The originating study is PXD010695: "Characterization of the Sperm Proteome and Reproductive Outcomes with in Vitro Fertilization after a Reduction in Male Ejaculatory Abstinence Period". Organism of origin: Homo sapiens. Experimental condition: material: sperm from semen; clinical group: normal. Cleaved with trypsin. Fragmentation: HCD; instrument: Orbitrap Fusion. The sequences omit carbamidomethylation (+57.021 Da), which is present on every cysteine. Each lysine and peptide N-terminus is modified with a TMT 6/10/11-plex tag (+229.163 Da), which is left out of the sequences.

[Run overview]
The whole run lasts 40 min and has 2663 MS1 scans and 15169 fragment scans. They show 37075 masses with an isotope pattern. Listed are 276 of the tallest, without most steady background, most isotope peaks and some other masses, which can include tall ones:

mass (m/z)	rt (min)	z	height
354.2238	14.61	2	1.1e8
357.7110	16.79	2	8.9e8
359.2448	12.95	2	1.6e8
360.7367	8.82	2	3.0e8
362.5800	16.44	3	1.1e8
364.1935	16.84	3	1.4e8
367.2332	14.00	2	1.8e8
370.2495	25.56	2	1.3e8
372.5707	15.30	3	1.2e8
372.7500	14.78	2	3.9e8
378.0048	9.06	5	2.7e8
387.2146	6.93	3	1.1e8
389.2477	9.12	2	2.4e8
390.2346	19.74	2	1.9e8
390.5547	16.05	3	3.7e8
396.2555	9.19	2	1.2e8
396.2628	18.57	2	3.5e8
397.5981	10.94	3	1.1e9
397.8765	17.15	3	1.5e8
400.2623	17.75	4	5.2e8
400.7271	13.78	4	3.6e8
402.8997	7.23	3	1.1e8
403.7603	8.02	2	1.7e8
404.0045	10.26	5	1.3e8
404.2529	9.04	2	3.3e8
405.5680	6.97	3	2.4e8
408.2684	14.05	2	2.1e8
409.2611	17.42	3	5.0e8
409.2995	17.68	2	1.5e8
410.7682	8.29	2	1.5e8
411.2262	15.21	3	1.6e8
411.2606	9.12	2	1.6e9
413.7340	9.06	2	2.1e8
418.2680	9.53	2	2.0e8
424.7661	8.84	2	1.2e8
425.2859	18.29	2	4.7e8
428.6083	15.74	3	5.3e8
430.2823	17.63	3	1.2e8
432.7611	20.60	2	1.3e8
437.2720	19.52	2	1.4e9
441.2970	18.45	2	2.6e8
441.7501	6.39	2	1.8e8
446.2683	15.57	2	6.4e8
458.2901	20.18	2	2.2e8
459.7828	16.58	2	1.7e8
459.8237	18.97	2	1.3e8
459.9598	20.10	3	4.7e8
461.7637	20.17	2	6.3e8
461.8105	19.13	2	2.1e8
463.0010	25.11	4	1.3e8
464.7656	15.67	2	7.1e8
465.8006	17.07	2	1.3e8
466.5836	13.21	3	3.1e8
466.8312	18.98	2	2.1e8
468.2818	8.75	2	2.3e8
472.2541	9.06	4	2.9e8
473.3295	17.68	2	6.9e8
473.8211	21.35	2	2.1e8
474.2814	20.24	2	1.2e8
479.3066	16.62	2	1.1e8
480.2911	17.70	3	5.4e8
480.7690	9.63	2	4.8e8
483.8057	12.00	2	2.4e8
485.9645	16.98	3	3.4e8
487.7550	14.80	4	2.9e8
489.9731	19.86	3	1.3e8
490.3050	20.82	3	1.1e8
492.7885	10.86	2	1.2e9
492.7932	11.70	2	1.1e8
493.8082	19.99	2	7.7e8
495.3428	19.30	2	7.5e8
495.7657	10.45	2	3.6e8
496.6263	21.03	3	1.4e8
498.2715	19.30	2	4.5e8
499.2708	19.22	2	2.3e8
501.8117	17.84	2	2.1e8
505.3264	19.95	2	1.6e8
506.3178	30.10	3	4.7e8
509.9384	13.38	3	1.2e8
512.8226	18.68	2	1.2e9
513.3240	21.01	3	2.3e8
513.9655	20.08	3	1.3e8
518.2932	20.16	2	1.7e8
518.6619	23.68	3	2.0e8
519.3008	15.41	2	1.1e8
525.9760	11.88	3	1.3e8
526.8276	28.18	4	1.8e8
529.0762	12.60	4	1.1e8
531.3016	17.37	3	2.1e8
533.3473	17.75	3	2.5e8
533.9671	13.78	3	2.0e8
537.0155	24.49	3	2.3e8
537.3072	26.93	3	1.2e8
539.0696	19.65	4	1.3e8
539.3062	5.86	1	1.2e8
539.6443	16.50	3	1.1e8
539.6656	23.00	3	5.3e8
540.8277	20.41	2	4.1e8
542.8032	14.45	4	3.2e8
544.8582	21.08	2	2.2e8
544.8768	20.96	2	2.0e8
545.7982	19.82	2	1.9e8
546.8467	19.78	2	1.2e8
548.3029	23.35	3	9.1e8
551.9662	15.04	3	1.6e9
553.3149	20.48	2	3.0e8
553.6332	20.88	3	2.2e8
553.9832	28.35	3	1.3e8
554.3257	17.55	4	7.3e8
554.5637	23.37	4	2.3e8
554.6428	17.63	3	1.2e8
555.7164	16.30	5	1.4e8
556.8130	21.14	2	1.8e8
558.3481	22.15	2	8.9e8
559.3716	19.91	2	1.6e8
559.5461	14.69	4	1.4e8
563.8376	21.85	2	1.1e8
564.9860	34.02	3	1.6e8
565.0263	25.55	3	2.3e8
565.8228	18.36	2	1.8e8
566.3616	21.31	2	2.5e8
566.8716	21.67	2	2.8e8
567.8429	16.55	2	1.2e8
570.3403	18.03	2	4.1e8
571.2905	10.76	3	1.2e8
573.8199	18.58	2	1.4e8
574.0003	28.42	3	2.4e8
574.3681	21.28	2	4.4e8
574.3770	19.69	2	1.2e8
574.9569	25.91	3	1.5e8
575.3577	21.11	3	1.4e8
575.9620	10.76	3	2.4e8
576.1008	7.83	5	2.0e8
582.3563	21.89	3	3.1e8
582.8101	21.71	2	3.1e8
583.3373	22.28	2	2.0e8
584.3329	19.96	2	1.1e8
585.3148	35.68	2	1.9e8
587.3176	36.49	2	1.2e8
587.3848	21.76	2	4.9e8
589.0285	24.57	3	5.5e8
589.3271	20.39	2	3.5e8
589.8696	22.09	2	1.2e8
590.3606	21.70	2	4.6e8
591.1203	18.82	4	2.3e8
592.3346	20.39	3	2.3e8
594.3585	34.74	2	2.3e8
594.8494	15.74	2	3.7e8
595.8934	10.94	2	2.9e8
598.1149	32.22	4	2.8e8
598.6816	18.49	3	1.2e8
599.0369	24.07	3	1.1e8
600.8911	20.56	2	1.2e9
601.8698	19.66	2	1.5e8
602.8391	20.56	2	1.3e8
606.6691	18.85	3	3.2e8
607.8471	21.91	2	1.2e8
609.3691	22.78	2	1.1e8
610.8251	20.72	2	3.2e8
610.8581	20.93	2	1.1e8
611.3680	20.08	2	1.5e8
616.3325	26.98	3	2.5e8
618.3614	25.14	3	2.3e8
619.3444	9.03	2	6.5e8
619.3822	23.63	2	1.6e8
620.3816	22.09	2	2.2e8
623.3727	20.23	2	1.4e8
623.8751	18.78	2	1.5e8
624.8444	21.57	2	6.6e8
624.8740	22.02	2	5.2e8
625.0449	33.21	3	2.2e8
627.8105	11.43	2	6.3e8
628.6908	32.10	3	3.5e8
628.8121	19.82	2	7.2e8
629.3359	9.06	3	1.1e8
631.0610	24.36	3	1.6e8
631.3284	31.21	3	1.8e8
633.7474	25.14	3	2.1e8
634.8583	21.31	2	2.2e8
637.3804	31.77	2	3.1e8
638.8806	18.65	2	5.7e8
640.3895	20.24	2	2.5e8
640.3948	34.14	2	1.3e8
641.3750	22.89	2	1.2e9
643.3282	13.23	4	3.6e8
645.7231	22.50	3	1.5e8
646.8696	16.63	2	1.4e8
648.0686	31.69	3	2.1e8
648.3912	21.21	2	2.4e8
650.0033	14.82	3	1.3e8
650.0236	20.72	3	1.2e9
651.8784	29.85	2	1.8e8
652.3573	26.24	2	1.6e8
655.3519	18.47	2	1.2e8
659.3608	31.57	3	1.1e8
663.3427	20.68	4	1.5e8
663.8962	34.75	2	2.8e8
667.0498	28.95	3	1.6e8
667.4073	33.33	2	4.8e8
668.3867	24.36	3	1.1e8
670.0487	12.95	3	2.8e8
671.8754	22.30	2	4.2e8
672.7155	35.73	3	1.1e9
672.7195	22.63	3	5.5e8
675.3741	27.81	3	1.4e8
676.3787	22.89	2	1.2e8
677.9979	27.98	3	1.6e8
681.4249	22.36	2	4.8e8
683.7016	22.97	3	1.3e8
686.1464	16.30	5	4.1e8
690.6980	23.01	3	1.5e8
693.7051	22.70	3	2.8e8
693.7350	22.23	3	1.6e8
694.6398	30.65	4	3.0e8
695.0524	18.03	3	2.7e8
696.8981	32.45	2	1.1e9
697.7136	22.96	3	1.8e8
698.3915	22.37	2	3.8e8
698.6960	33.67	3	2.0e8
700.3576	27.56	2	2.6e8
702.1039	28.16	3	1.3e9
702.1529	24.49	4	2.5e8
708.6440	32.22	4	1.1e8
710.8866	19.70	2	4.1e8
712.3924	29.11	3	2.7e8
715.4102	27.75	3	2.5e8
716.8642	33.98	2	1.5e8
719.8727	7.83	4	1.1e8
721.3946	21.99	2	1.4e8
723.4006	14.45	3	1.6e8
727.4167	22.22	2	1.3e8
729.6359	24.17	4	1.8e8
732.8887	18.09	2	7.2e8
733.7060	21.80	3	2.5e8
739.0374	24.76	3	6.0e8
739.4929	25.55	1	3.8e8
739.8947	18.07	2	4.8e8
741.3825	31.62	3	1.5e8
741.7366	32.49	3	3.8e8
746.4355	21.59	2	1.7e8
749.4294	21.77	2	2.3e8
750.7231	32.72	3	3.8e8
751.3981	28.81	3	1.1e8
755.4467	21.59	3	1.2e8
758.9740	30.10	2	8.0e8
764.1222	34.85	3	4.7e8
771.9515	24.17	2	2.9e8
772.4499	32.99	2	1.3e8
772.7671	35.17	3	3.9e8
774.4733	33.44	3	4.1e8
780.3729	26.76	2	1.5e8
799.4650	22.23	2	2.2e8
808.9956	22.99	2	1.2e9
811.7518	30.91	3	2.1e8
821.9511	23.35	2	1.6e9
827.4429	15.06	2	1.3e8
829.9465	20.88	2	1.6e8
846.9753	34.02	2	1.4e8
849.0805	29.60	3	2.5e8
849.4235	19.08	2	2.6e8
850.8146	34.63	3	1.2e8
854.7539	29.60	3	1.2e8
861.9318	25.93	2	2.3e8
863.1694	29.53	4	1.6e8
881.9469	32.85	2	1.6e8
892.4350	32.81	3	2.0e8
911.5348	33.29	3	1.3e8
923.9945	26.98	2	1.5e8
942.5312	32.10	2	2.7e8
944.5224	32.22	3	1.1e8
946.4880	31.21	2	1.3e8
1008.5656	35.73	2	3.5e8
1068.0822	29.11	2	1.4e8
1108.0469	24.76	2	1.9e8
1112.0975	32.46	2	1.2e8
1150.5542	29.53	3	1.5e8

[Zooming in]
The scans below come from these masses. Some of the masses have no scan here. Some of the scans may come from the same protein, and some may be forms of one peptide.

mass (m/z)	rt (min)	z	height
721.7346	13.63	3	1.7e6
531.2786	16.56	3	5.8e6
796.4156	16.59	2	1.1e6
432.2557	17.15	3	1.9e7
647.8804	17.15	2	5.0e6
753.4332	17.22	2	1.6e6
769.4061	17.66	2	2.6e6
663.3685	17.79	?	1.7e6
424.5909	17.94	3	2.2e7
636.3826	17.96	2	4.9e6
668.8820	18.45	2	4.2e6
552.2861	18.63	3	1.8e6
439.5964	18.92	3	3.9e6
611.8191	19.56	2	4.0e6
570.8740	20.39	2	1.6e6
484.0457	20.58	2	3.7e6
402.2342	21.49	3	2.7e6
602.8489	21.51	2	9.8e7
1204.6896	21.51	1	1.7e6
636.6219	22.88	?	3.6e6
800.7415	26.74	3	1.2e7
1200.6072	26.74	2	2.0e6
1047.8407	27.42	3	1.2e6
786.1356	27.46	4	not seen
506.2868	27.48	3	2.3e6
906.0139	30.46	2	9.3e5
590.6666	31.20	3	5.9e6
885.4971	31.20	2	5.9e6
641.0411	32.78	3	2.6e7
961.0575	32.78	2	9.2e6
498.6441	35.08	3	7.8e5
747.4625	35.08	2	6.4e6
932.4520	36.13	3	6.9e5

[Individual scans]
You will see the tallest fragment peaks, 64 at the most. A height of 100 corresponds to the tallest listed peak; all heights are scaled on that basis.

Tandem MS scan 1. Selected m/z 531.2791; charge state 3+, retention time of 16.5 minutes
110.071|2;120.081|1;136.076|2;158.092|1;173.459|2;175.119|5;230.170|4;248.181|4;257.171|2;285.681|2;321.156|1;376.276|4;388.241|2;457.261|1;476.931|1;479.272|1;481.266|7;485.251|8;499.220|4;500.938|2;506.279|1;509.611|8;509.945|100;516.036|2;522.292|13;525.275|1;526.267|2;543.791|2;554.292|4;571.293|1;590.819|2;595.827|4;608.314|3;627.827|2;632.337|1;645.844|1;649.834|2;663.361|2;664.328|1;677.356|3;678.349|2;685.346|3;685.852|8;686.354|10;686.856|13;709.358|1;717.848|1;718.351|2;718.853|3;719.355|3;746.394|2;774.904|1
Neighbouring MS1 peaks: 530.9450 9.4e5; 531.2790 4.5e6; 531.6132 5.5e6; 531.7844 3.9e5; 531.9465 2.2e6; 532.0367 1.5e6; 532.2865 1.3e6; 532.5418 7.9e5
Suggested sequence: M[Oxidation]EEKDFYR
Probability correct: 0.90
Source protein: Cilia- and flagella-associated protein 57 (CFAP57, Q96MR6)
Labelled peaks: y1+ at 175.119; y3+ at 485.251; y5++ at 479.272; y6++ at 543.791; y7++ at 608.314; b5++ at 554.292; b6++ at 627.827; b7++ at 709.358; y1-NH3+ at 158.092; y2-NH3+ at 321.156; b3-CH4SO+ at 571.293; p-CH4SO+++ at 509.945; p-H2O+++ at 525.275; imm(F) at 120.081; imm(Y) at 136.076; cleaved tag at 230.170

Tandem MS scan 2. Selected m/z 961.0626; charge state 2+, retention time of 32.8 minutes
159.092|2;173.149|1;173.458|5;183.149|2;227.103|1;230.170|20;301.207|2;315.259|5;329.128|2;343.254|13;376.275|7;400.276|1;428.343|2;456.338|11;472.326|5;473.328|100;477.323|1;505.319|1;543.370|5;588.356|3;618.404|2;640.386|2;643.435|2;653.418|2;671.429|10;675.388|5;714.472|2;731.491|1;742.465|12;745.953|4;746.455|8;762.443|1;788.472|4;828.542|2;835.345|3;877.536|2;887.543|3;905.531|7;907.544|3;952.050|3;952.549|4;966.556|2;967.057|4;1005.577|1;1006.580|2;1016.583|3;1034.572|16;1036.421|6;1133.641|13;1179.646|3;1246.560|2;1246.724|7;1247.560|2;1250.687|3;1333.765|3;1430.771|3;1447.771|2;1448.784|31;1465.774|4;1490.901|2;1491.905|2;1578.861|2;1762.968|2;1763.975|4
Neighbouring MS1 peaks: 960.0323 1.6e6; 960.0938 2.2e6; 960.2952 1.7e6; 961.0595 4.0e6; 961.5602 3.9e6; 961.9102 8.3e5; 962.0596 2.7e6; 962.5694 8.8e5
Suggested sequence: LISQAYEVLSDPK
Probability correct: 0.90
Source protein: DnaJ homolog subfamily A member 4 (DNAJA4, Q8WW22)
Labelled peaks: y1+ at 376.275; y2+ at 473.328; y3+ at 588.356; y4+ at 675.388; y5+ at 788.472; y6+ at 887.543; y7+ at 1016.583; y8+ at 1179.646; y9+ at 1250.687; y11+ at 1465.774; y12+ at 1578.861; b1+ at 343.254; b2+ at 456.338; b3+ at 543.370; b4+ at 671.429; b5+ at 742.465; b6+ at 905.531; b7+ at 1034.572; b8+ at 1133.641; b9+ at 1246.724; b10+ at 1333.765; b11+ at 1448.784; y11-H2O+ at 1447.771; b4-H2O+ at 653.418; b11-H2O+ at 1430.771; a1+ at 315.259; a2+ at 428.343; a4+ at 643.435; a5+ at 714.472; a6+ at 877.536; a7+ at 1006.580; p-H2O++ at 952.050; p-NH3++ at 952.549; cleaved tag at 230.170

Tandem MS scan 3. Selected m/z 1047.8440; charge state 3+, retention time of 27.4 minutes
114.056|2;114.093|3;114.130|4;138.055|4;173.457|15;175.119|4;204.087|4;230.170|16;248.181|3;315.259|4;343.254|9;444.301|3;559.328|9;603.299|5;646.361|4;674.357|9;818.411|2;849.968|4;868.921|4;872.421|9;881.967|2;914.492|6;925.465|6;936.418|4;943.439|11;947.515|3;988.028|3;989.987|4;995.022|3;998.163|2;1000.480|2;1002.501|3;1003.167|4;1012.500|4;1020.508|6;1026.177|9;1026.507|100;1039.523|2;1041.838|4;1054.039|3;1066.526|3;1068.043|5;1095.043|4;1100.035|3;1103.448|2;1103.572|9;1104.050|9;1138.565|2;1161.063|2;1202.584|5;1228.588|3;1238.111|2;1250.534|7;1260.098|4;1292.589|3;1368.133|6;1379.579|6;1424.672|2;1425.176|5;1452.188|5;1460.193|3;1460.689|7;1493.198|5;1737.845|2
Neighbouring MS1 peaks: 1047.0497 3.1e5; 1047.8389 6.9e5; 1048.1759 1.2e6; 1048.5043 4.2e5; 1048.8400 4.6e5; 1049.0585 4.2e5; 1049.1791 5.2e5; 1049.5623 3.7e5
Suggested sequence: ITDDM[Oxidation]DQVELKEFCPNEQNWR
Probability correct: 0.99
Source protein: DnaJ homolog subfamily A member 4 (DNAJA4, Q8WW22)
Labelled peaks: y1+ at 175.119; y4+ at 603.299; y7+ at 943.439; y9+ at 1250.534; y10+ at 1379.579; y11++ at 868.921; y12++ at 925.465; y13++ at 989.987; y14++ at 1039.523; y16++ at 1161.063; b1+ at 343.254; b2+ at 444.301; b3+ at 559.328; b4+ at 674.357; b6+ at 936.418; b9+ at 1292.589; b11++ at 881.967; b14++ at 1100.035; y15-NH3++ at 1095.043; b6-CH4SO+ at 872.421; b7-CH4SO+ at 1000.480; b9-CH4SO+ at 1228.588; a1+ at 315.259; a4+ at 646.361; p-CH4SO+++ at 1026.507; p-H2O+++ at 1041.838; cleaved tag at 230.170

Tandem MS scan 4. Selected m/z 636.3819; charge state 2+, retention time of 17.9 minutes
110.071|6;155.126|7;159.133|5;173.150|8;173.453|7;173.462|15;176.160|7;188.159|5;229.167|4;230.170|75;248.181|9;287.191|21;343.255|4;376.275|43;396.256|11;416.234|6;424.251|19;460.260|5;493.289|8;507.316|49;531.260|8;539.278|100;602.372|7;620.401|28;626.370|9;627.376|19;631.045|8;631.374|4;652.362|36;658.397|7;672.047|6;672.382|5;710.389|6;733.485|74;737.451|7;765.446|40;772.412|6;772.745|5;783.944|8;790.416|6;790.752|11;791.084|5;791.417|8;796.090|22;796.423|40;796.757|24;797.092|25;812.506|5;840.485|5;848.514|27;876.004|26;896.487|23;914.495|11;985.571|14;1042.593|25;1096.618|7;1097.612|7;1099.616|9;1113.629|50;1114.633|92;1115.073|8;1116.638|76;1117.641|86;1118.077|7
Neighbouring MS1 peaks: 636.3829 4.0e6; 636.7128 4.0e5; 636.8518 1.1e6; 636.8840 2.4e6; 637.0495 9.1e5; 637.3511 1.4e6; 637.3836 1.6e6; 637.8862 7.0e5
Suggested sequence: GHDLIMK
Probability correct: 0.99
Source protein: DnaJ homolog subfamily A member 4 (DNAJA4, Q8WW22)
Labelled peaks: y1+ at 376.275; y2+ at 507.316; y3+ at 620.401; y4+ at 733.485; y5+ at 848.514; y6+ at 985.571; y6++ at 493.289; b1+ at 287.191; b2+ at 424.251; b3+ at 539.278; b4+ at 652.362; b5+ at 765.446; b6+ at 896.487; a2+ at 396.256; a5+ at 737.451; p-H2O++ at 627.376; imm(H) at 110.071; cleaved tag at 230.170

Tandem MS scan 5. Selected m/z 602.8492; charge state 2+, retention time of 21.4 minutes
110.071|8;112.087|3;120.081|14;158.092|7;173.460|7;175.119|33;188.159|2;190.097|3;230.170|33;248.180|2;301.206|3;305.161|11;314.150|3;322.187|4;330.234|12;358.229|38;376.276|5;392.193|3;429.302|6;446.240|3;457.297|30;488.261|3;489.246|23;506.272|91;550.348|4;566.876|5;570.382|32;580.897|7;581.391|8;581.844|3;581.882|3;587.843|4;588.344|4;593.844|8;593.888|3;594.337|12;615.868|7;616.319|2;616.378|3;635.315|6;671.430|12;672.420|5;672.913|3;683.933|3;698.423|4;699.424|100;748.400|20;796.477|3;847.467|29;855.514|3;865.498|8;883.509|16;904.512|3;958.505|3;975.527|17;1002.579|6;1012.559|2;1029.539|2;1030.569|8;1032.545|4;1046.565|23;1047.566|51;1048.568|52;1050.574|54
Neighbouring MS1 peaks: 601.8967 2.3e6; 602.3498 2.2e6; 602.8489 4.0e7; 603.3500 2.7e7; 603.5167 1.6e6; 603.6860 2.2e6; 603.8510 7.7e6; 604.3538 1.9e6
Suggested sequence: QVLEPSFR
Probability correct: 0.99
Source protein: Elongation factor 1-gamma (EEF1G, P26641)
Labelled peaks: y1+ at 175.119; y2+ at 322.187; y4+ at 506.272; y5+ at 635.315; y6+ at 748.400; y7+ at 847.467; b1+ at 358.229; b2+ at 457.297; b3+ at 570.382; b4+ at 699.424; b5+ at 796.477; b6+ at 883.509; b7+ at 1030.569; y1-NH3+ at 158.092; y2-NH3+ at 305.161; y3-NH3+ at 392.193; y4-H2O+ at 488.261; y4-NH3+ at 489.246; b6-H2O+ at 865.498; b7-H2O+ at 1012.559; a1+ at 330.234; a2+ at 429.302; a4+ at 671.430; a6+ at 855.514; a7+ at 1002.579; p-H2O++ at 593.844; p-NH3++ at 594.337; imm(R-NH3) at 112.087; imm(F) at 120.081; cleaved tag at 230.170

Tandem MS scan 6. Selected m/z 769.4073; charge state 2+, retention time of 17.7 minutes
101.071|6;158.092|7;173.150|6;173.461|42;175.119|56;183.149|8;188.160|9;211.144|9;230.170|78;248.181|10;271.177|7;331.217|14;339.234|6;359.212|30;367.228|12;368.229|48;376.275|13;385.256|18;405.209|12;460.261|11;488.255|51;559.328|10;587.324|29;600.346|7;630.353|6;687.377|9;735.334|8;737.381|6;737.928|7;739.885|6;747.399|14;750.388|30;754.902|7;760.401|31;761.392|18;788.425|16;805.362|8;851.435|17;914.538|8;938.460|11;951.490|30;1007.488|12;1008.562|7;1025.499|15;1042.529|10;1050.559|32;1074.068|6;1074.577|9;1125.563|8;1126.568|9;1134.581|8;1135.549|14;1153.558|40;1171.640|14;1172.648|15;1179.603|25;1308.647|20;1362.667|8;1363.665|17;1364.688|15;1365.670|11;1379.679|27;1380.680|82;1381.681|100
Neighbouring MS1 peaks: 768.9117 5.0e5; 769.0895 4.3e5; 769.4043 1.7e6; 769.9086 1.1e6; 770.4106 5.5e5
Suggested sequence: EEVYTSSQPLR
Probability correct: 0.99
Source protein: Fatty-acid amide hydrolase 1 (FAAH, O00519)
Labelled peaks: y1+ at 175.119; y3+ at 385.256; y5+ at 600.346; y6+ at 687.377; y7+ at 788.425; y8+ at 951.490; y9+ at 1050.559; y10+ at 1179.603; b1+ at 359.212; b2+ at 488.255; b3+ at 587.324; b4+ at 750.388; b5+ at 851.435; b6+ at 938.460; b7+ at 1025.499; b8+ at 1153.558; y1-NH3+ at 158.092; y2-NH3+ at 271.177; y3-NH3+ at 368.229; b7-H2O+ at 1007.488; b8-H2O+ at 1135.549; a1+ at 331.217; a2+ at 460.261; a3+ at 559.328; a8+ at 1125.563; p-H2O++ at 760.401; internal PL-CO at 183.149; internal PL at 211.144; imm(Q) at 101.071; cleaved tag at 230.170; a8+ 13C at 1126.568

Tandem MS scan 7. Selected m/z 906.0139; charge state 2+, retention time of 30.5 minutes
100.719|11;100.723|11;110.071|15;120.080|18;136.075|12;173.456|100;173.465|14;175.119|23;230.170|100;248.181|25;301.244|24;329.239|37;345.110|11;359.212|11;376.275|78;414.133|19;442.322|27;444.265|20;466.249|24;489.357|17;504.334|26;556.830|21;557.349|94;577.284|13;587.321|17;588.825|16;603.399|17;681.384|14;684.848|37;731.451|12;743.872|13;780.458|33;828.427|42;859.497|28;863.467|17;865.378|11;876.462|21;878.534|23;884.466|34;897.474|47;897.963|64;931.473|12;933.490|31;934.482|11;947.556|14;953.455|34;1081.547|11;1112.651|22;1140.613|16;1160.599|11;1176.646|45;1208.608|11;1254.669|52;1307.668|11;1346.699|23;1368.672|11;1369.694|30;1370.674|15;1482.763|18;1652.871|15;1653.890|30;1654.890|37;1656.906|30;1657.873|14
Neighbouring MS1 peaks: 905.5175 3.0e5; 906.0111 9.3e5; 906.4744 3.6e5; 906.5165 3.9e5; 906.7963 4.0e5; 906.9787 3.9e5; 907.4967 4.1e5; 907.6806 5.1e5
Suggested sequence: VLN[Deamidated]NFDFQVQK
Probability correct: 0.99
Source protein: Cilia- and flagella-associated protein 57 (CFAP57, Q96MR6)
Labelled peaks: y1+ at 376.275; y2+ at 504.334; y3+ at 603.399; y4+ at 731.451; y5+ at 878.534; y7+ at 1140.613; y8+ at 1254.669; y9+ at 1369.694; y10+ at 1482.763; b1+ at 329.239; b2+ at 442.322; b3+ at 557.349; b6+ at 933.490; b8+ at 1208.608; b9+ at 1307.668; a1+ at 301.244; imm(F) at 120.080; cleaved tag at 230.170

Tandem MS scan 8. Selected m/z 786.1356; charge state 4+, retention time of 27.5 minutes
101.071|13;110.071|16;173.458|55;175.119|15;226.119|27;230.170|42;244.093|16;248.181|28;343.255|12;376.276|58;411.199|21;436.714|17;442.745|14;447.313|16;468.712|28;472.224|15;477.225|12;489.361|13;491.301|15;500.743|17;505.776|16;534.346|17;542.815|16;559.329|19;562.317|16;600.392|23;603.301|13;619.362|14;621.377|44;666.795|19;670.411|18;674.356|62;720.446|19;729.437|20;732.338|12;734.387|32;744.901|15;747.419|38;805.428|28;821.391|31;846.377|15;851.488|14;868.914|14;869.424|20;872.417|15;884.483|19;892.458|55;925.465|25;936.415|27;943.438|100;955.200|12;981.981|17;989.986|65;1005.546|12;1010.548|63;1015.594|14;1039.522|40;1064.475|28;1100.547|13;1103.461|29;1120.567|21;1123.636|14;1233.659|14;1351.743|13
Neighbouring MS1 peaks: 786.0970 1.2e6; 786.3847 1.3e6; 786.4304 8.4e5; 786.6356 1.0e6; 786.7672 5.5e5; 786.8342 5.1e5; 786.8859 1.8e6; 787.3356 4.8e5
The same neutral mass as scan 3, in a different charge state and at about the same time. Recurring here: scan 3's b6+, y1+, y4+, y7+, y11++, y12++, y13++ and y14++.
Suggested sequence: ITDDM[Oxidation]DQVELKEFCPNEQNWR
Probability correct: 0.99
Source protein: DnaJ homolog subfamily A member 4 (DNAJA4, Q8WW22)
Labelled peaks: y1+ at 175.119; y4+ at 603.301; y5+ at 732.338; y6+ at 846.377; y7+ at 943.438; y7++ at 472.224; y8+ at 1103.461; y11++ at 868.914; y12++ at 925.465; y13++ at 989.986; y14++ at 1039.522; b1+ at 343.255; b3+ at 559.329; b4+ at 674.356; b5+ at 821.391; b6+ at 936.415; b7+ at 1064.475; b6-CH4SO+ at 872.417; internal ELK at 600.392; internal ELKE at 729.437; imm(Q) at 101.071; cleaved tag at 230.170
Probably co-isolated: LQAQDPQILDISADQDK (3+), giving y1+ at 376.276; y2+ at 491.301; y3+ at 619.362; b4+ at 670.411; y4+ at 734.387; y5+ at 805.428; y6+ at 892.458; y7+ at 1005.546; b7+ at 1010.548; y8+ at 1120.567; b8+ at 1123.636; y9+ at 1233.659; b10+ at 1351.743

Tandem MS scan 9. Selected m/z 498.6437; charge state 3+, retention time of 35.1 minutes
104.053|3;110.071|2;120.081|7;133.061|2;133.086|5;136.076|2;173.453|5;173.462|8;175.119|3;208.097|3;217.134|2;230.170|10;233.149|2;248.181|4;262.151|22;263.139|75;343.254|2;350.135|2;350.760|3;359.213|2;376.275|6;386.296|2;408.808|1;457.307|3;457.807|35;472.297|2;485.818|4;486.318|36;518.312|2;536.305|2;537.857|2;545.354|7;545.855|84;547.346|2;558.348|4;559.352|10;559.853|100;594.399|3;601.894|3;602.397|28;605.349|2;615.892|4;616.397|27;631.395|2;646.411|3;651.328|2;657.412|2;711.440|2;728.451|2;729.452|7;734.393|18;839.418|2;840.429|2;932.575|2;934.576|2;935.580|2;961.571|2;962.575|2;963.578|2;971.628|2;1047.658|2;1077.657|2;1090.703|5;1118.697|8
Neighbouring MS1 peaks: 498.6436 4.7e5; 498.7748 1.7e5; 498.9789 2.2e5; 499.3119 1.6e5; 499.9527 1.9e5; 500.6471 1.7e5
Suggested sequence: LKVDGFLPF
Probability correct: 0.99
Source protein: Coiled-coil domain-containing protein 188 (CCDC188, H7C350)
Labelled peaks: y2+ at 263.139; b1+ at 343.254; b2++ at 350.760; b4++ at 457.807; b5+ at 971.628; b5++ at 486.318; b6+ at 1118.697; b6++ at 559.853; b7++ at 616.397; a6+ at 1090.703; imm(F) at 120.081; cleaved tag at 230.170

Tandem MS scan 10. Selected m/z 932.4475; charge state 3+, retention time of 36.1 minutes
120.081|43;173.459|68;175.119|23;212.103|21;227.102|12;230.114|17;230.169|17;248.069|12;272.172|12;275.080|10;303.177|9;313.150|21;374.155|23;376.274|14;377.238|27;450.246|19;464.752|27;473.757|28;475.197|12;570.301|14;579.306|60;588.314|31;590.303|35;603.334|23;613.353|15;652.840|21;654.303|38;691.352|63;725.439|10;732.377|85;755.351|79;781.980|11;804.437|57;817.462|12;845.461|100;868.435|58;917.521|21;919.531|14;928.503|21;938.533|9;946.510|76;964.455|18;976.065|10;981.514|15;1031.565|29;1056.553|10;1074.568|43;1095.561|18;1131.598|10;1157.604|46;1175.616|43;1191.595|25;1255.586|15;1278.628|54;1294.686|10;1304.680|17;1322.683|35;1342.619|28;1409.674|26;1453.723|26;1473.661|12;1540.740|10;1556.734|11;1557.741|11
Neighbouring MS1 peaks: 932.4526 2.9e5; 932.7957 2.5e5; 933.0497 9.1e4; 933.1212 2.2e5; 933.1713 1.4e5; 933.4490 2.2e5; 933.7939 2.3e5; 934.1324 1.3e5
Suggested sequence: FPEELTQTFMSCNLITGM[Oxidation]FQR
Probability correct: 0.90
Source protein: Elongation factor 1-gamma (EEF1G, P26641)
Labelled peaks: y1+ at 175.119; y2+ at 303.177; y3+ at 450.246; y5+ at 654.303; y6+ at 755.351; y7+ at 868.435; y8+ at 981.514; y9+ at 1095.561; y10+ at 1255.586; y11+ at 1342.619; y12+ at 1473.661; b1+ at 377.238; b3+ at 603.334; b4+ at 732.377; b5+ at 845.461; b6+ at 946.510; b7+ at 1074.568; b8+ at 1175.616; b9+ at 1322.683; b10+ at 1453.723; y5-CH4SO+ at 590.303; y6-CH4SO+ at 691.352; y7-CH4SO+ at 804.437; y8-CH4SO+ at 917.521; y9-CH4SO+ at 1031.565; y10-CH4SO+ at 1191.595; y11-CH4SO+ at 1278.628; y12-CH4SO+ at 1409.674; y13-CH4SO+ at 1556.734; b6-H2O+ at 928.503; b7-H2O+ at 1056.553; b8-H2O+ at 1157.604; b9-H2O+ at 1304.680; a5+ at 817.462; a9+ at 1294.686; internal TQ-H2O at 212.103; internal PE at 227.102; internal TQ at 230.114; internal SC at 248.069; internal CN at 275.080; internal SCNL at 475.197; imm(F) at 120.081; cleaved tag at 230.169; y13-CH4SO+ 13C at 1557.741

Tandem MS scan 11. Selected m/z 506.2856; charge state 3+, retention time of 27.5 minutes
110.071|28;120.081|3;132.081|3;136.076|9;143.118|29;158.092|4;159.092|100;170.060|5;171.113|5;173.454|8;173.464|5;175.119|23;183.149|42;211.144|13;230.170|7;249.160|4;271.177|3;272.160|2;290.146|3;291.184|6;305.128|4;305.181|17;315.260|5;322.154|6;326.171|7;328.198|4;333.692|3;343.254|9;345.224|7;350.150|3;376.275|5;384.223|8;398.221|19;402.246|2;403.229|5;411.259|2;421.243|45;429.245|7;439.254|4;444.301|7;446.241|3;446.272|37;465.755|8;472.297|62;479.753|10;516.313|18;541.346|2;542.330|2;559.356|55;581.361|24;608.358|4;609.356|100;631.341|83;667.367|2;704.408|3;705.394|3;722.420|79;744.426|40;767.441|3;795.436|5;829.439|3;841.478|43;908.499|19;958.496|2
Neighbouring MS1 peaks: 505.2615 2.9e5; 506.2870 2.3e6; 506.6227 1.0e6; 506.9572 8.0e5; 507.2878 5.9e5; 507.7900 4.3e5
Suggested sequence: LEHWYITGLR
Probability correct: 0.99
Source protein: Intermembrane lipid transfer protein VPS13C (VPS13C, Q709C8)
Labelled peaks: y1+ at 175.119; y3+ at 345.224; y4+ at 446.272; y5+ at 559.356; y6+ at 722.420; y7+ at 908.499; b1+ at 343.254; b2+ at 472.297; b3+ at 609.356; b3++ at 305.181; b4+ at 795.436; b4++ at 398.221; b5+ at 958.496; b5++ at 479.753; y1-NH3+ at 158.092; y2-NH3+ at 271.177; y3-NH3+ at 328.198; y4-NH3+ at 429.245; y5-H2O+ at 541.346; y5-NH3+ at 542.330; y6-H2O+ at 704.408; y6-NH3+ at 705.394; y7-NH3++ at 446.241; a1+ at 315.260; a2+ at 444.301; a3+ at 581.361; a4+ at 767.441; internal GL-CO at 143.118; internal GL at 171.113; internal ITG at 272.160; internal WY-CO at 322.154; internal WY at 350.150; imm(H) at 110.071; imm(Y) at 136.076; imm(W) at 159.092; cleaved tag at 230.170

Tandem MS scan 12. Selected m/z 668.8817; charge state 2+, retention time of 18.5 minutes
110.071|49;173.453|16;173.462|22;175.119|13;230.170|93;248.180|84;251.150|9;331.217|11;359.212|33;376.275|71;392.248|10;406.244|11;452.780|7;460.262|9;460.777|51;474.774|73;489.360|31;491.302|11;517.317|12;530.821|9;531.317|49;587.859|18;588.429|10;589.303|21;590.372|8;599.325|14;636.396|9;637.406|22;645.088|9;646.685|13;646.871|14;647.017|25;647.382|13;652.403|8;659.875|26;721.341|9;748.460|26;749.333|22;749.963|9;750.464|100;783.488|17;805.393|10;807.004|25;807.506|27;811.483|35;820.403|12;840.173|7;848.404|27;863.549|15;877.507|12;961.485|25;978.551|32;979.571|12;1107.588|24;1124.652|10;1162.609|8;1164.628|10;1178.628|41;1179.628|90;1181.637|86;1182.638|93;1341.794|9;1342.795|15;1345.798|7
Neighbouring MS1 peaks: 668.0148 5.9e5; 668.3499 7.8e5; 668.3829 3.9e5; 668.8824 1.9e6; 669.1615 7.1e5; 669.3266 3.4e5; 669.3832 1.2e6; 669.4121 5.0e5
Suggested sequence: ETECVLK
Probability correct: 0.99
Source protein: Cilia- and flagella-associated protein 57 (CFAP57, Q96MR6)
Labelled peaks: y1+ at 376.275; y2+ at 489.360; y3+ at 588.429; y4+ at 748.460; y5+ at 877.507; y6+ at 978.551; b1+ at 359.212; b2+ at 460.262; b3+ at 589.303; b4+ at 749.333; b5+ at 848.404; b6+ at 961.485; a1+ at 331.217; a4+ at 721.341; a5+ at 820.403; p-H2O++ at 659.875; cleaved tag at 230.170

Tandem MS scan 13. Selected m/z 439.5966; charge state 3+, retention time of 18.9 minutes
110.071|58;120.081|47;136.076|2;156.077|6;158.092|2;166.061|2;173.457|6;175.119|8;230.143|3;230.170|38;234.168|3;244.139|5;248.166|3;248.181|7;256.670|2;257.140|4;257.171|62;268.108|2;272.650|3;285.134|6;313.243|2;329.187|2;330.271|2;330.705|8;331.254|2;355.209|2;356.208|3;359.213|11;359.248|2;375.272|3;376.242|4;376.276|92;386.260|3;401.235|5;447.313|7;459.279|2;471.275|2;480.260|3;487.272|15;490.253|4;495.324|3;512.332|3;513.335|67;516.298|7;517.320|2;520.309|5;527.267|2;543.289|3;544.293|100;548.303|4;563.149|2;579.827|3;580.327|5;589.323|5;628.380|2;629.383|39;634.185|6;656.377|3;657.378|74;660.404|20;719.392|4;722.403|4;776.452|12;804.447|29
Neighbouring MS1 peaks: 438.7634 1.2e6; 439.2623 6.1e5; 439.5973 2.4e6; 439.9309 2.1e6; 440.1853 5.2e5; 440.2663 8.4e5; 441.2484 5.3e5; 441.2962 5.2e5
Suggested sequence: EQGLFHK
Probability correct: 0.99
Source protein: Intermembrane lipid transfer protein VPS13C (VPS13C, Q709C8)
Labelled peaks: y1+ at 376.276; y2+ at 513.335; y2++ at 257.171; y3+ at 660.404; y3++ at 330.705; b1+ at 359.213; b2+ at 487.272; b3+ at 544.293; b4+ at 657.378; b5+ at 804.447; y1-NH3+ at 359.248; y2-H2O+ at 495.324; y6-NH3++ at 471.275; b3-NH3+ at 527.267; a2+ at 459.279; a3+ at 516.298; a4+ at 629.383; a5+ at 776.452; internal FH-CO at 257.140; internal FH at 285.134; imm(H) at 110.071; imm(F) at 120.081; cleaved tag at 230.170

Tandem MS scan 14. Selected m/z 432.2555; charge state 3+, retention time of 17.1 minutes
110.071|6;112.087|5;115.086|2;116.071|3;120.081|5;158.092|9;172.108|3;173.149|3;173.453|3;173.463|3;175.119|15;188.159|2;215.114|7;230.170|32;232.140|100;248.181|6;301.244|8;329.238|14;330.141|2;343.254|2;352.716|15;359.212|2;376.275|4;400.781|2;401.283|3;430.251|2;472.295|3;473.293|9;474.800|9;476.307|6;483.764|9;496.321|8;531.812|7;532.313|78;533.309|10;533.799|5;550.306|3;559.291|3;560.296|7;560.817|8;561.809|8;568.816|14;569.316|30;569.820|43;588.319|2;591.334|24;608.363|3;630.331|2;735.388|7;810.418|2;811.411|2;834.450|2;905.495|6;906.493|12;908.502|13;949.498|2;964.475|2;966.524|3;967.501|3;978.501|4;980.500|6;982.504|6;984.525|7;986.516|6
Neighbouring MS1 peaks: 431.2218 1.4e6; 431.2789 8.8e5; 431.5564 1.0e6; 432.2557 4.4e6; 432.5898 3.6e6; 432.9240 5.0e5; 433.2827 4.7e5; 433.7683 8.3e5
Suggested sequence: VFDKDGR
Probability correct: 0.99
Source protein: Cilia- and flagella-associated protein 57 (CFAP57, Q96MR6)
Labelled peaks: y1+ at 175.119; y2+ at 232.140; y4++ at 352.716; y6+ at 966.524; y6++ at 483.764; b1+ at 329.238; b2+ at 476.307; b3+ at 591.334; b4++ at 474.800; b5++ at 532.313; y1-NH3+ at 158.092; y2-NH3+ at 215.114; y3-NH3+ at 330.141; y6-NH3+ at 949.498; a1+ at 301.244; internal DK at 473.293; internal DKD at 588.319; internal FDKD at 735.388; imm(R-NH3) at 112.087; imm(F) at 120.081; cleaved tag at 230.170

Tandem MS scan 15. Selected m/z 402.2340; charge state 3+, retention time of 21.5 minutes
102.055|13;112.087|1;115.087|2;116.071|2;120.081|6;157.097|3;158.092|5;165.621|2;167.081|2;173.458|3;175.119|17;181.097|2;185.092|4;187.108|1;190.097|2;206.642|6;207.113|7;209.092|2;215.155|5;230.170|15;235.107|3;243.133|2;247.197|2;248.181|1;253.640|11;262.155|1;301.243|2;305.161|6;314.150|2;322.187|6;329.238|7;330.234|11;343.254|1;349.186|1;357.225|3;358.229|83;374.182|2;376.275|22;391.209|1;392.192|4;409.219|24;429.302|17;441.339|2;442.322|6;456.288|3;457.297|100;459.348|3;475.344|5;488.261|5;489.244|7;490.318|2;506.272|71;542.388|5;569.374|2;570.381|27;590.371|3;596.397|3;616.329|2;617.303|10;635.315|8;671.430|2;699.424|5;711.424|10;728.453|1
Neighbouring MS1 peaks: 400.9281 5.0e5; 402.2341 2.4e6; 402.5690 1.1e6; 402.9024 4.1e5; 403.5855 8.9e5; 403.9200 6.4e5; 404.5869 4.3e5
The same neutral mass as scan 5, in a different charge state and at about the same time. The peaks in common include scan 5's b1+, b2+, b3+, b4+, y1+, y2+, y4+ and y5+.
Suggested sequence: QVLEPSFR
Probability correct: 0.99
Source protein: Elongation factor 1-gamma (EEF1G, P26641)
Labelled peaks: y1+ at 175.119; y2+ at 322.187; y3+ at 409.219; y4+ at 506.272; y4++ at 253.640; y5+ at 635.315; b1+ at 358.229; b2+ at 457.297; b3+ at 570.381; b4+ at 699.424; y1-NH3+ at 158.092; y2-NH3+ at 305.161; y3-H2O+ at 391.209; y3-NH3+ at 392.192; y4-H2O+ at 488.261; y4-NH3+ at 489.244; y5-H2O+ at 617.303; a1+ at 330.234; a2+ at 429.302; a3+ at 542.388; a4+ at 671.430; internal PS-CO at 157.097; internal PS-H2O at 167.081; internal PS at 185.092; internal SF-CO at 207.113; internal SF at 235.107; internal LE at 243.133; imm(E) at 102.055; imm(R-NH3) at 112.087; imm(F) at 120.081; cleaved tag at 230.170

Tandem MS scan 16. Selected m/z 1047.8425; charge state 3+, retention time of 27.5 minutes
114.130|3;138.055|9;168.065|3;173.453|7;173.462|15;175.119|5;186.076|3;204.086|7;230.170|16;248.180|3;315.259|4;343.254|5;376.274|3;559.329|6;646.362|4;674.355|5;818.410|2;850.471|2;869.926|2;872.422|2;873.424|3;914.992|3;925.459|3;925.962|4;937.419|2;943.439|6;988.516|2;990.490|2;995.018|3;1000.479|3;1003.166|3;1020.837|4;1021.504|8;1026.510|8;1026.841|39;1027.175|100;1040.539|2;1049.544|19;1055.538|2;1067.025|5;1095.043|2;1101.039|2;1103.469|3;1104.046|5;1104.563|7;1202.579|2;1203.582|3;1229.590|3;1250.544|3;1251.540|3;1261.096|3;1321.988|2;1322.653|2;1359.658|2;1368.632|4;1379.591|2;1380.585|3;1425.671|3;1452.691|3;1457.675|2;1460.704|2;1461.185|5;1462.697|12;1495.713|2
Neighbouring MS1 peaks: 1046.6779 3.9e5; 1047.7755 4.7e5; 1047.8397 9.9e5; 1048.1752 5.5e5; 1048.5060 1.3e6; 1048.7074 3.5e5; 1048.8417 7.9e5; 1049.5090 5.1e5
The same precursor as scan 3 and at about the same time. Recurring here: that scan's b1+, b3+, b4+, y1+, y7+, y9+, y10+ and y12++.
Suggested sequence: ITDDM[Oxidation]DQVELKEFCPNEQNWR
Probability correct: 0.90
Source protein: DnaJ homolog subfamily A member 4 (DNAJA4, Q8WW22)
Labelled peaks: y1+ at 175.119; y7+ at 943.439; y8+ at 1103.469; y9+ at 1250.544; y10+ at 1379.591; y12++ at 925.459; b1+ at 343.254; b3+ at 559.329; b4+ at 674.355; y15-NH3++ at 1095.043; b6-CH4SO+ at 872.422; b7-CH4SO+ at 1000.479; b17-H2O++ at 1261.096; a1+ at 315.259; a4+ at 646.362; p-CH4SO+++ at 1026.510; cleaved tag at 230.170; y12++ 13C at 925.962; y9+ 13C at 1251.540; y10+ 13C at 1380.585

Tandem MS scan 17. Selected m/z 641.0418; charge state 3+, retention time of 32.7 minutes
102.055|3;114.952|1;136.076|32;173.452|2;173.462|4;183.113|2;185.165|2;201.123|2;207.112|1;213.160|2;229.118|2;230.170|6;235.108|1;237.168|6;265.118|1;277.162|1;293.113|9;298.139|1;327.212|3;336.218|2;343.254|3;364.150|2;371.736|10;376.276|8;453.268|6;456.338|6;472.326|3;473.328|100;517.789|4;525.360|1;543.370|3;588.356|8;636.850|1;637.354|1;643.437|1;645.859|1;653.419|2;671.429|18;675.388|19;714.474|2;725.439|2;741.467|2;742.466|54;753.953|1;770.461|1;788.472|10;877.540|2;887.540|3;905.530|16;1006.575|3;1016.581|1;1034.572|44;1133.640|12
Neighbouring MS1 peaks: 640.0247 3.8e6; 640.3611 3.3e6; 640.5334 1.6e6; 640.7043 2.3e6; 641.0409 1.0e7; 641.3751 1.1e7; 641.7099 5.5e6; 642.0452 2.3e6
Same neutral mass as scan 2, at another charge and at about the same time. Shared peaks include scan 2's b8+, y1+, y2+, y3+, y4+, y5+, y6+ and y7+.
Suggested sequence: LISQAYEVLSDPK
Probability correct: 0.99
Source protein: DnaJ homolog subfamily A member 4 (DNAJA4, Q8WW22)
Labelled peaks: y1+ at 376.276; y2+ at 473.328; y2++ at 237.168; y3+ at 588.356; y4+ at 675.388; y5+ at 788.472; y6+ at 887.540; y7+ at 1016.581; b1+ at 343.254; b2+ at 456.338; b3+ at 543.370; b4+ at 671.429; b5+ at 742.466; b6+ at 905.530; b7+ at 1034.572; b8+ at 1133.640; y5-H2O+ at 770.461; b3-H2O+ at 525.360; b4-H2O+ at 653.419; b5-NH3+ at 725.439; a4+ at 643.437; a5+ at 714.474; a6+ at 877.540; a7+ at 1006.575; internal IS-H2O at 183.113; internal VL-CO at 185.165; internal IS at 201.123; internal AY-CO at 207.112; internal VL at 213.160; internal EV at 229.118; internal AY at 235.108; internal YE-CO at 265.118; internal YE at 293.113; internal AYE at 364.150; imm(E) at 102.055; imm(Y) at 136.076; cleaved tag at 230.170

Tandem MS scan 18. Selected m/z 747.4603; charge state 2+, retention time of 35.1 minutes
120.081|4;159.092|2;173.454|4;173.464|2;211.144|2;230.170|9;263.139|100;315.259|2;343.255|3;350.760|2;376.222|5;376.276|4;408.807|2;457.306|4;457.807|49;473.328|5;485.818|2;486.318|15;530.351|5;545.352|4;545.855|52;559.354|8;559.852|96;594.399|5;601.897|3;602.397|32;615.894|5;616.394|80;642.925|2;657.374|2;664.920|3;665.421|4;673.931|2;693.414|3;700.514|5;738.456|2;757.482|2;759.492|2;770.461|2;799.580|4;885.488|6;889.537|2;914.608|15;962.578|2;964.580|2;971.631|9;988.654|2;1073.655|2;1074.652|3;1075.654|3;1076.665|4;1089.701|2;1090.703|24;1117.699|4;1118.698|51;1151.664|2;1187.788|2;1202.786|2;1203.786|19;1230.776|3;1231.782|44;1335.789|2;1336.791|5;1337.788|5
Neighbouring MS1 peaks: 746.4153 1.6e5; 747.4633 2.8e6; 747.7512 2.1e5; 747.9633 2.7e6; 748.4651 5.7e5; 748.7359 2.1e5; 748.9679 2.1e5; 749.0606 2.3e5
Same neutral mass as scan 9, in a different charge state and at about the same time. The peaks in common include scan 9's b1+, b4++, b5+, b5++, b6+, b6++, b7++ and y2+.
Suggested sequence: LKVDGFLPF
Probability correct: 0.99
Source protein: Coiled-coil domain-containing protein 188 (CCDC188, H7C350)
Labelled peaks: y2+ at 263.139; y3+ at 376.222; y8+ at 1151.664; b1+ at 343.255; b2+ at 700.514; b3+ at 799.580; b4+ at 914.608; b4++ at 457.807; b5+ at 971.631; b5++ at 486.318; b6+ at 1118.698; b6++ at 559.852; b7+ at 1231.782; b7++ at 616.394; b8++ at 664.920; a1+ at 315.259; a6+ at 1090.703; a7+ at 1203.786; p-H2O++ at 738.456; internal LP at 211.144; imm(F) at 120.081; cleaved tag at 230.170; b8++ 13C at 665.421

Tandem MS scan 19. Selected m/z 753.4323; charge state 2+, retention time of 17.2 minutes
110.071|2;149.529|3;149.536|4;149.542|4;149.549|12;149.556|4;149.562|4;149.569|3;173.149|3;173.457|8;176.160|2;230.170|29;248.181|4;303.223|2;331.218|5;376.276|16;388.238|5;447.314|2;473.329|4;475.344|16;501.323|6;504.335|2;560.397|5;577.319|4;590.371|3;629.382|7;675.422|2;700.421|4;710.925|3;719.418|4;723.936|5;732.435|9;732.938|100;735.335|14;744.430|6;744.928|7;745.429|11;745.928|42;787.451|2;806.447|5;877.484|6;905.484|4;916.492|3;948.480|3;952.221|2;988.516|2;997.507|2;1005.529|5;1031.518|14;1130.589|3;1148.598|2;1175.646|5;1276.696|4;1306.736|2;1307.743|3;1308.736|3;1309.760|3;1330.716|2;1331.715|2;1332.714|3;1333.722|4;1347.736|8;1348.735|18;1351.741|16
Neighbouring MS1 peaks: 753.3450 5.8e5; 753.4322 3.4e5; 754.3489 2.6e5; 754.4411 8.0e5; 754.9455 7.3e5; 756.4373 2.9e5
Suggested sequence: TGIQASEDVK
Probability correct: 0.99
Source protein: Twinfilin-1 (TWF1, Q12792)
Labelled peaks: y1+ at 376.276; y2+ at 475.344; y3+ at 590.371; y4+ at 719.418; y5+ at 806.447; y6+ at 877.484; y9+ at 1175.646; b1+ at 331.218; b2+ at 388.238; b3+ at 501.323; b4+ at 629.382; b5+ at 700.421; b6+ at 787.451; b7+ at 916.492; b8+ at 1031.518; b9+ at 1130.589; y7-NH3+ at 988.516; a1+ at 303.223; a3+ at 473.329; p-H2O++ at 744.430; cleaved tag at 230.170; p-H2O++ 13C at 744.928; p-H2O++ 13C2 at 745.429

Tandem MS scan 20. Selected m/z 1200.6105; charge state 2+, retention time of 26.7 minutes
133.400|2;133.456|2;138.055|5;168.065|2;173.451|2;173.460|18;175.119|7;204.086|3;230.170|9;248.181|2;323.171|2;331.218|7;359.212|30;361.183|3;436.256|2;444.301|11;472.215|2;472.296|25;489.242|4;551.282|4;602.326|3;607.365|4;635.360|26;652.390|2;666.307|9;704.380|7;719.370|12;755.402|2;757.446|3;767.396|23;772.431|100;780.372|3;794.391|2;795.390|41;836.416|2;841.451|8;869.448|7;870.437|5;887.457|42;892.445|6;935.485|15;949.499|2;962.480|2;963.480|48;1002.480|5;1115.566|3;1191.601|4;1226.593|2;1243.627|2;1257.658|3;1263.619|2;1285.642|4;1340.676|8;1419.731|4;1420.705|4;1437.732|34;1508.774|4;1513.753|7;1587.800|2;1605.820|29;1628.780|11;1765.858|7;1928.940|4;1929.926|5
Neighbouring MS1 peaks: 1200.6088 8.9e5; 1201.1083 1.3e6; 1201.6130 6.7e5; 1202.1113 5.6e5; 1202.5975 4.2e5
Suggested sequence: EIYCPAPPQIDN[Deamidated]GIIQGER
Probability correct: 0.99
Source protein: Complement decay-accelerating factor (CD55, P08174)
Labelled peaks: y1+ at 175.119; y3+ at 361.183; y4+ at 489.242; y5+ at 602.326; y7+ at 772.431; y8+ at 887.457; y9+ at 1002.480; y10+ at 1115.566; y11+ at 1243.627; y12+ at 1340.676; y13+ at 1437.732; y13++ at 719.370; y14+ at 1508.774; y15+ at 1605.820; y16+ at 1765.858; b1+ at 359.212; b2+ at 472.296; b3+ at 635.360; b4+ at 795.390; b5+ at 892.445; b6+ at 963.480; b9+ at 1285.642; b11+ at 1513.753; b12+ at 1628.780; y4-NH3+ at 472.215; y7-NH3+ at 755.402; y8-H2O+ at 869.448; y8-NH3+ at 870.437; y11-NH3+ at 1226.593; y13-H2O+ at 1419.731; y13-NH3+ at 1420.705; y15-H2O+ at 1587.800; a1+ at 331.218; a2+ at 444.301; a3+ at 607.365; a4+ at 767.396; a6+ at 935.485; p-H2O++ at 1191.601; internal PPQ at 323.171; internal PPQI at 436.256; internal PPQID at 551.282; internal PPQIDN[Deamidated] at 666.307; cleaved tag at 230.170

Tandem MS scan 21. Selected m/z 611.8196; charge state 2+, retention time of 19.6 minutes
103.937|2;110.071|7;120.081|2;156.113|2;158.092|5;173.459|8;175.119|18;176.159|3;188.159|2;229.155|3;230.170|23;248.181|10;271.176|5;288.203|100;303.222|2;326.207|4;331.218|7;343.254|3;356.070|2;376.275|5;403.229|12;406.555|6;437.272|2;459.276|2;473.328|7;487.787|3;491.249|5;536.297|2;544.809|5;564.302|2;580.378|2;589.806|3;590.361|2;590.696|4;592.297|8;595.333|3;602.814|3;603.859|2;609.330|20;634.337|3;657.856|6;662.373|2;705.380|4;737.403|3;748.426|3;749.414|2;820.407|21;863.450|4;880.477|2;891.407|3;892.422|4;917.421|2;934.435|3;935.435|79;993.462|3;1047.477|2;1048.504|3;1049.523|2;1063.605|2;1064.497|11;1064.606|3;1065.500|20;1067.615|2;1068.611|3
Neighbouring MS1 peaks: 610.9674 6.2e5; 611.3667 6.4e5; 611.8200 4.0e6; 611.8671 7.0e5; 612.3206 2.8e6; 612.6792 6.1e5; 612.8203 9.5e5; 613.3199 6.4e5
Suggested sequence: TCTLDDLR
Probability correct: 0.99
Source protein: Intermembrane lipid transfer protein VPS13C (VPS13C, Q709C8)
Labelled peaks: y1+ at 175.119; y2+ at 288.203; y3+ at 403.229; y7+ at 892.422; b1+ at 331.218; b2+ at 491.249; b3+ at 592.297; b4+ at 705.380; b5+ at 820.407; b6+ at 935.435; y1-NH3+ at 158.092; y2-NH3+ at 271.176; b6-H2O+ at 917.421; a1+ at 303.222; a3+ at 564.302; p-H2O++ at 602.814; cleaved tag at 230.170

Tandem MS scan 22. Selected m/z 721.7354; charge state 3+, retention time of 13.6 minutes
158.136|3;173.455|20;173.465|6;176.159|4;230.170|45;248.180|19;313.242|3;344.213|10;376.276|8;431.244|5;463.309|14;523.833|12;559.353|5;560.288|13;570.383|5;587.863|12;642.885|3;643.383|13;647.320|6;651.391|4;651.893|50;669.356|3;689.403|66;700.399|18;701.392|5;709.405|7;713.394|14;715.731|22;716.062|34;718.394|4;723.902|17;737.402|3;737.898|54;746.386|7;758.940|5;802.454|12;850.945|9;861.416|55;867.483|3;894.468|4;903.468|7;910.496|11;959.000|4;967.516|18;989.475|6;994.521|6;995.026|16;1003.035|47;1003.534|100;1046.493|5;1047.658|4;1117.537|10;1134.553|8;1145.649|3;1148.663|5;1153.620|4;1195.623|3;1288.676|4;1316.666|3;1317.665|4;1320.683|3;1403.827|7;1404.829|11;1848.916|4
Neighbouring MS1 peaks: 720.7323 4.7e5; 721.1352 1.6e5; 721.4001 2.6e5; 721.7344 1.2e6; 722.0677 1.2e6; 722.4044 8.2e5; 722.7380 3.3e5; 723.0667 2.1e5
Suggested sequence: NSESVDQGAKPESK
Probability correct: 0.99
Source protein: Protein FAM114A2 (FAM114A2, Q9NRY5)
Labelled peaks: y1+ at 376.276; y2+ at 463.309; y4+ at 689.403; y5++ at 523.833; y6++ at 559.353; y7++ at 587.863; y8++ at 651.893; y9++ at 709.405; y10++ at 758.940; y11++ at 802.454; y13++ at 910.496; b1+ at 344.213; b2+ at 431.244; b3+ at 560.288; b4+ at 647.320; b5+ at 746.386; b6+ at 861.416; b7+ at 989.475; b8+ at 1046.493; b9+ at 1117.537; b10++ at 737.898; b12++ at 850.945; b13++ at 894.468; y8-H2O++ at 642.885; y8-NH3++ at 643.383; y9-H2O++ at 700.399; a5+ at 718.394; p-H2O+++ at 715.731; p-NH3+++ at 716.062; cleaved tag at 230.170

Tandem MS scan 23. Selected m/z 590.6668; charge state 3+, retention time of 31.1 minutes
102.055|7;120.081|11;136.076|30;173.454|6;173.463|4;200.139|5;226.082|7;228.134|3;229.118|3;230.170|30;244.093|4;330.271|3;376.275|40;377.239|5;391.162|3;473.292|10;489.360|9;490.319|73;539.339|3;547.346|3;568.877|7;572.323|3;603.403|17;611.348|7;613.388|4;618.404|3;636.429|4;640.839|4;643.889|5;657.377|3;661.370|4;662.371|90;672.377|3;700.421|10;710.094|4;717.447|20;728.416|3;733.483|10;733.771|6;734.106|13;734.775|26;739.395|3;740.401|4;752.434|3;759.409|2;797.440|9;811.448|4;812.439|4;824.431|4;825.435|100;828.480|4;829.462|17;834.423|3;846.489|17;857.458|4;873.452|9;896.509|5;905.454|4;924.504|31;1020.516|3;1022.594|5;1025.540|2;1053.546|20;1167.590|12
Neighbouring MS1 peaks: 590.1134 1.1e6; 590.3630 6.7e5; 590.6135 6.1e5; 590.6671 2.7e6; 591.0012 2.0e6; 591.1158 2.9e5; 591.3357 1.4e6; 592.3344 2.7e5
Suggested sequence: FLGDYVENLNK
Probability correct: 0.99
Source protein: Intermembrane lipid transfer protein VPS13C (VPS13C, Q709C8)
Labelled peaks: y1+ at 376.275; y3+ at 603.403; y4+ at 717.447; y5+ at 846.489; y9++ at 640.839; b1+ at 377.239; b2+ at 490.319; b3+ at 547.346; b4+ at 662.371; b5+ at 825.435; b6+ at 924.504; b7+ at 1053.546; b8+ at 1167.590; y2-NH3+ at 473.292; y4-NH3+ at 700.421; y5-H2O+ at 828.480; y5-NH3+ at 829.462; a5+ at 797.440; a6+ at 896.509; internal NL-CO at 200.139; internal EN-H2O at 226.082; internal NL at 228.134; internal VE at 229.118; internal EN at 244.093; imm(E) at 102.055; imm(F) at 120.081; imm(Y) at 136.076; cleaved tag at 230.170

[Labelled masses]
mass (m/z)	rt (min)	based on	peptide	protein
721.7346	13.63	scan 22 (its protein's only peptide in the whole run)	NSESVDQGAKPESK	FAM114A2 (rests on one peptide)
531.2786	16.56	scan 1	M[Oxidation]EEKDFYR	CFAP57
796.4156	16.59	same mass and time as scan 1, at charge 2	M[Oxidation]EEKDFYR	CFAP57
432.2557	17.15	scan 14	VFDKDGR	CFAP57
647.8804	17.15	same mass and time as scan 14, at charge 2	VFDKDGR	CFAP57
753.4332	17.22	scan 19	TGIQASEDVK	TWF1
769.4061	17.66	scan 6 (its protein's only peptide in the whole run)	EEVYTSSQPLR	FAAH (rests on one peptide)
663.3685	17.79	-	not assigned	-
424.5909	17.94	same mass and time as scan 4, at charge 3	GHDLIMK	DNAJA4
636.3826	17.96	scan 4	GHDLIMK	DNAJA4
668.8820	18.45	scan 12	ETECVLK	CFAP57
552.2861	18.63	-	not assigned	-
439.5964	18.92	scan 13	EQGLFHK	VPS13C
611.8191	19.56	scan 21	TCTLDDLR	VPS13C
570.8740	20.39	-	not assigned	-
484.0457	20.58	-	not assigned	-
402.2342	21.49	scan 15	QVLEPSFR	EEF1G
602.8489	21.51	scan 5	QVLEPSFR	EEF1G
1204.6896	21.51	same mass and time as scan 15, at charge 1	QVLEPSFR	EEF1G
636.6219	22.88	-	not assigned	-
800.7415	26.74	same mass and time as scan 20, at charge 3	EIYCPAPPQIDN[Deamidated]GIIQGER	CD55
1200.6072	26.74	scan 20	EIYCPAPPQIDN[Deamidated]GIIQGER	CD55
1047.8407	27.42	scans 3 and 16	ITDDM[Oxidation]DQVELKEFCPNEQNWR	DNAJA4
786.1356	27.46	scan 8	ITDDM[Oxidation]DQVELKEFCPNEQNWR	DNAJA4
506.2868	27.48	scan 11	LEHWYITGLR	VPS13C
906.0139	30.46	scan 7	VLN[Deamidated]NFDFQVQK	CFAP57
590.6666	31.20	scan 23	FLGDYVENLNK	VPS13C
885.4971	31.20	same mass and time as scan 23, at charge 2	FLGDYVENLNK	VPS13C
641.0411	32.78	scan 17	LISQAYEVLSDPK	DNAJA4
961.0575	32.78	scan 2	LISQAYEVLSDPK	DNAJA4
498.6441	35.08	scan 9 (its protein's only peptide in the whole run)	LKVDGFLPF	CCDC188 (rests on one peptide)
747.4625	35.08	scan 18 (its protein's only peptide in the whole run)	LKVDGFLPF	CCDC188 (rests on one peptide)
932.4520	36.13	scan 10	FPEELTQTFMSCNLITGM[Oxidation]FQR	EEF1G

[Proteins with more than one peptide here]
- Scans 1, 7, 12 and 14: 4 peptides of Cilia- and flagella-associated protein 57 (CFAP57, Q96MR6). These scans cover residues 99-109, 310-317, 547-553 and 667-673 of its 1250 residues.
- Scans 2, 3, 4, 8, 16 and 17: 3 peptides of DnaJ homolog subfamily A member 4 (DNAJA4, Q8WW22). These scans cover residues 47-59, 256-262 and 355-375 of its 397 residues.
- Scans 5, 10 and 15: 2 peptides of Elongation factor 1-gamma (EEF1G, P26641). These scans cover residues 174-181 and 328-348 of its 437 residues.
- Scans 11, 13, 21 and 23: 4 peptides of Intermembrane lipid transfer protein VPS13C (VPS13C, Q709C8). These scans cover residues 14-24, 579-588, 1997-2004 and 3693-3699 of its 3753 residues.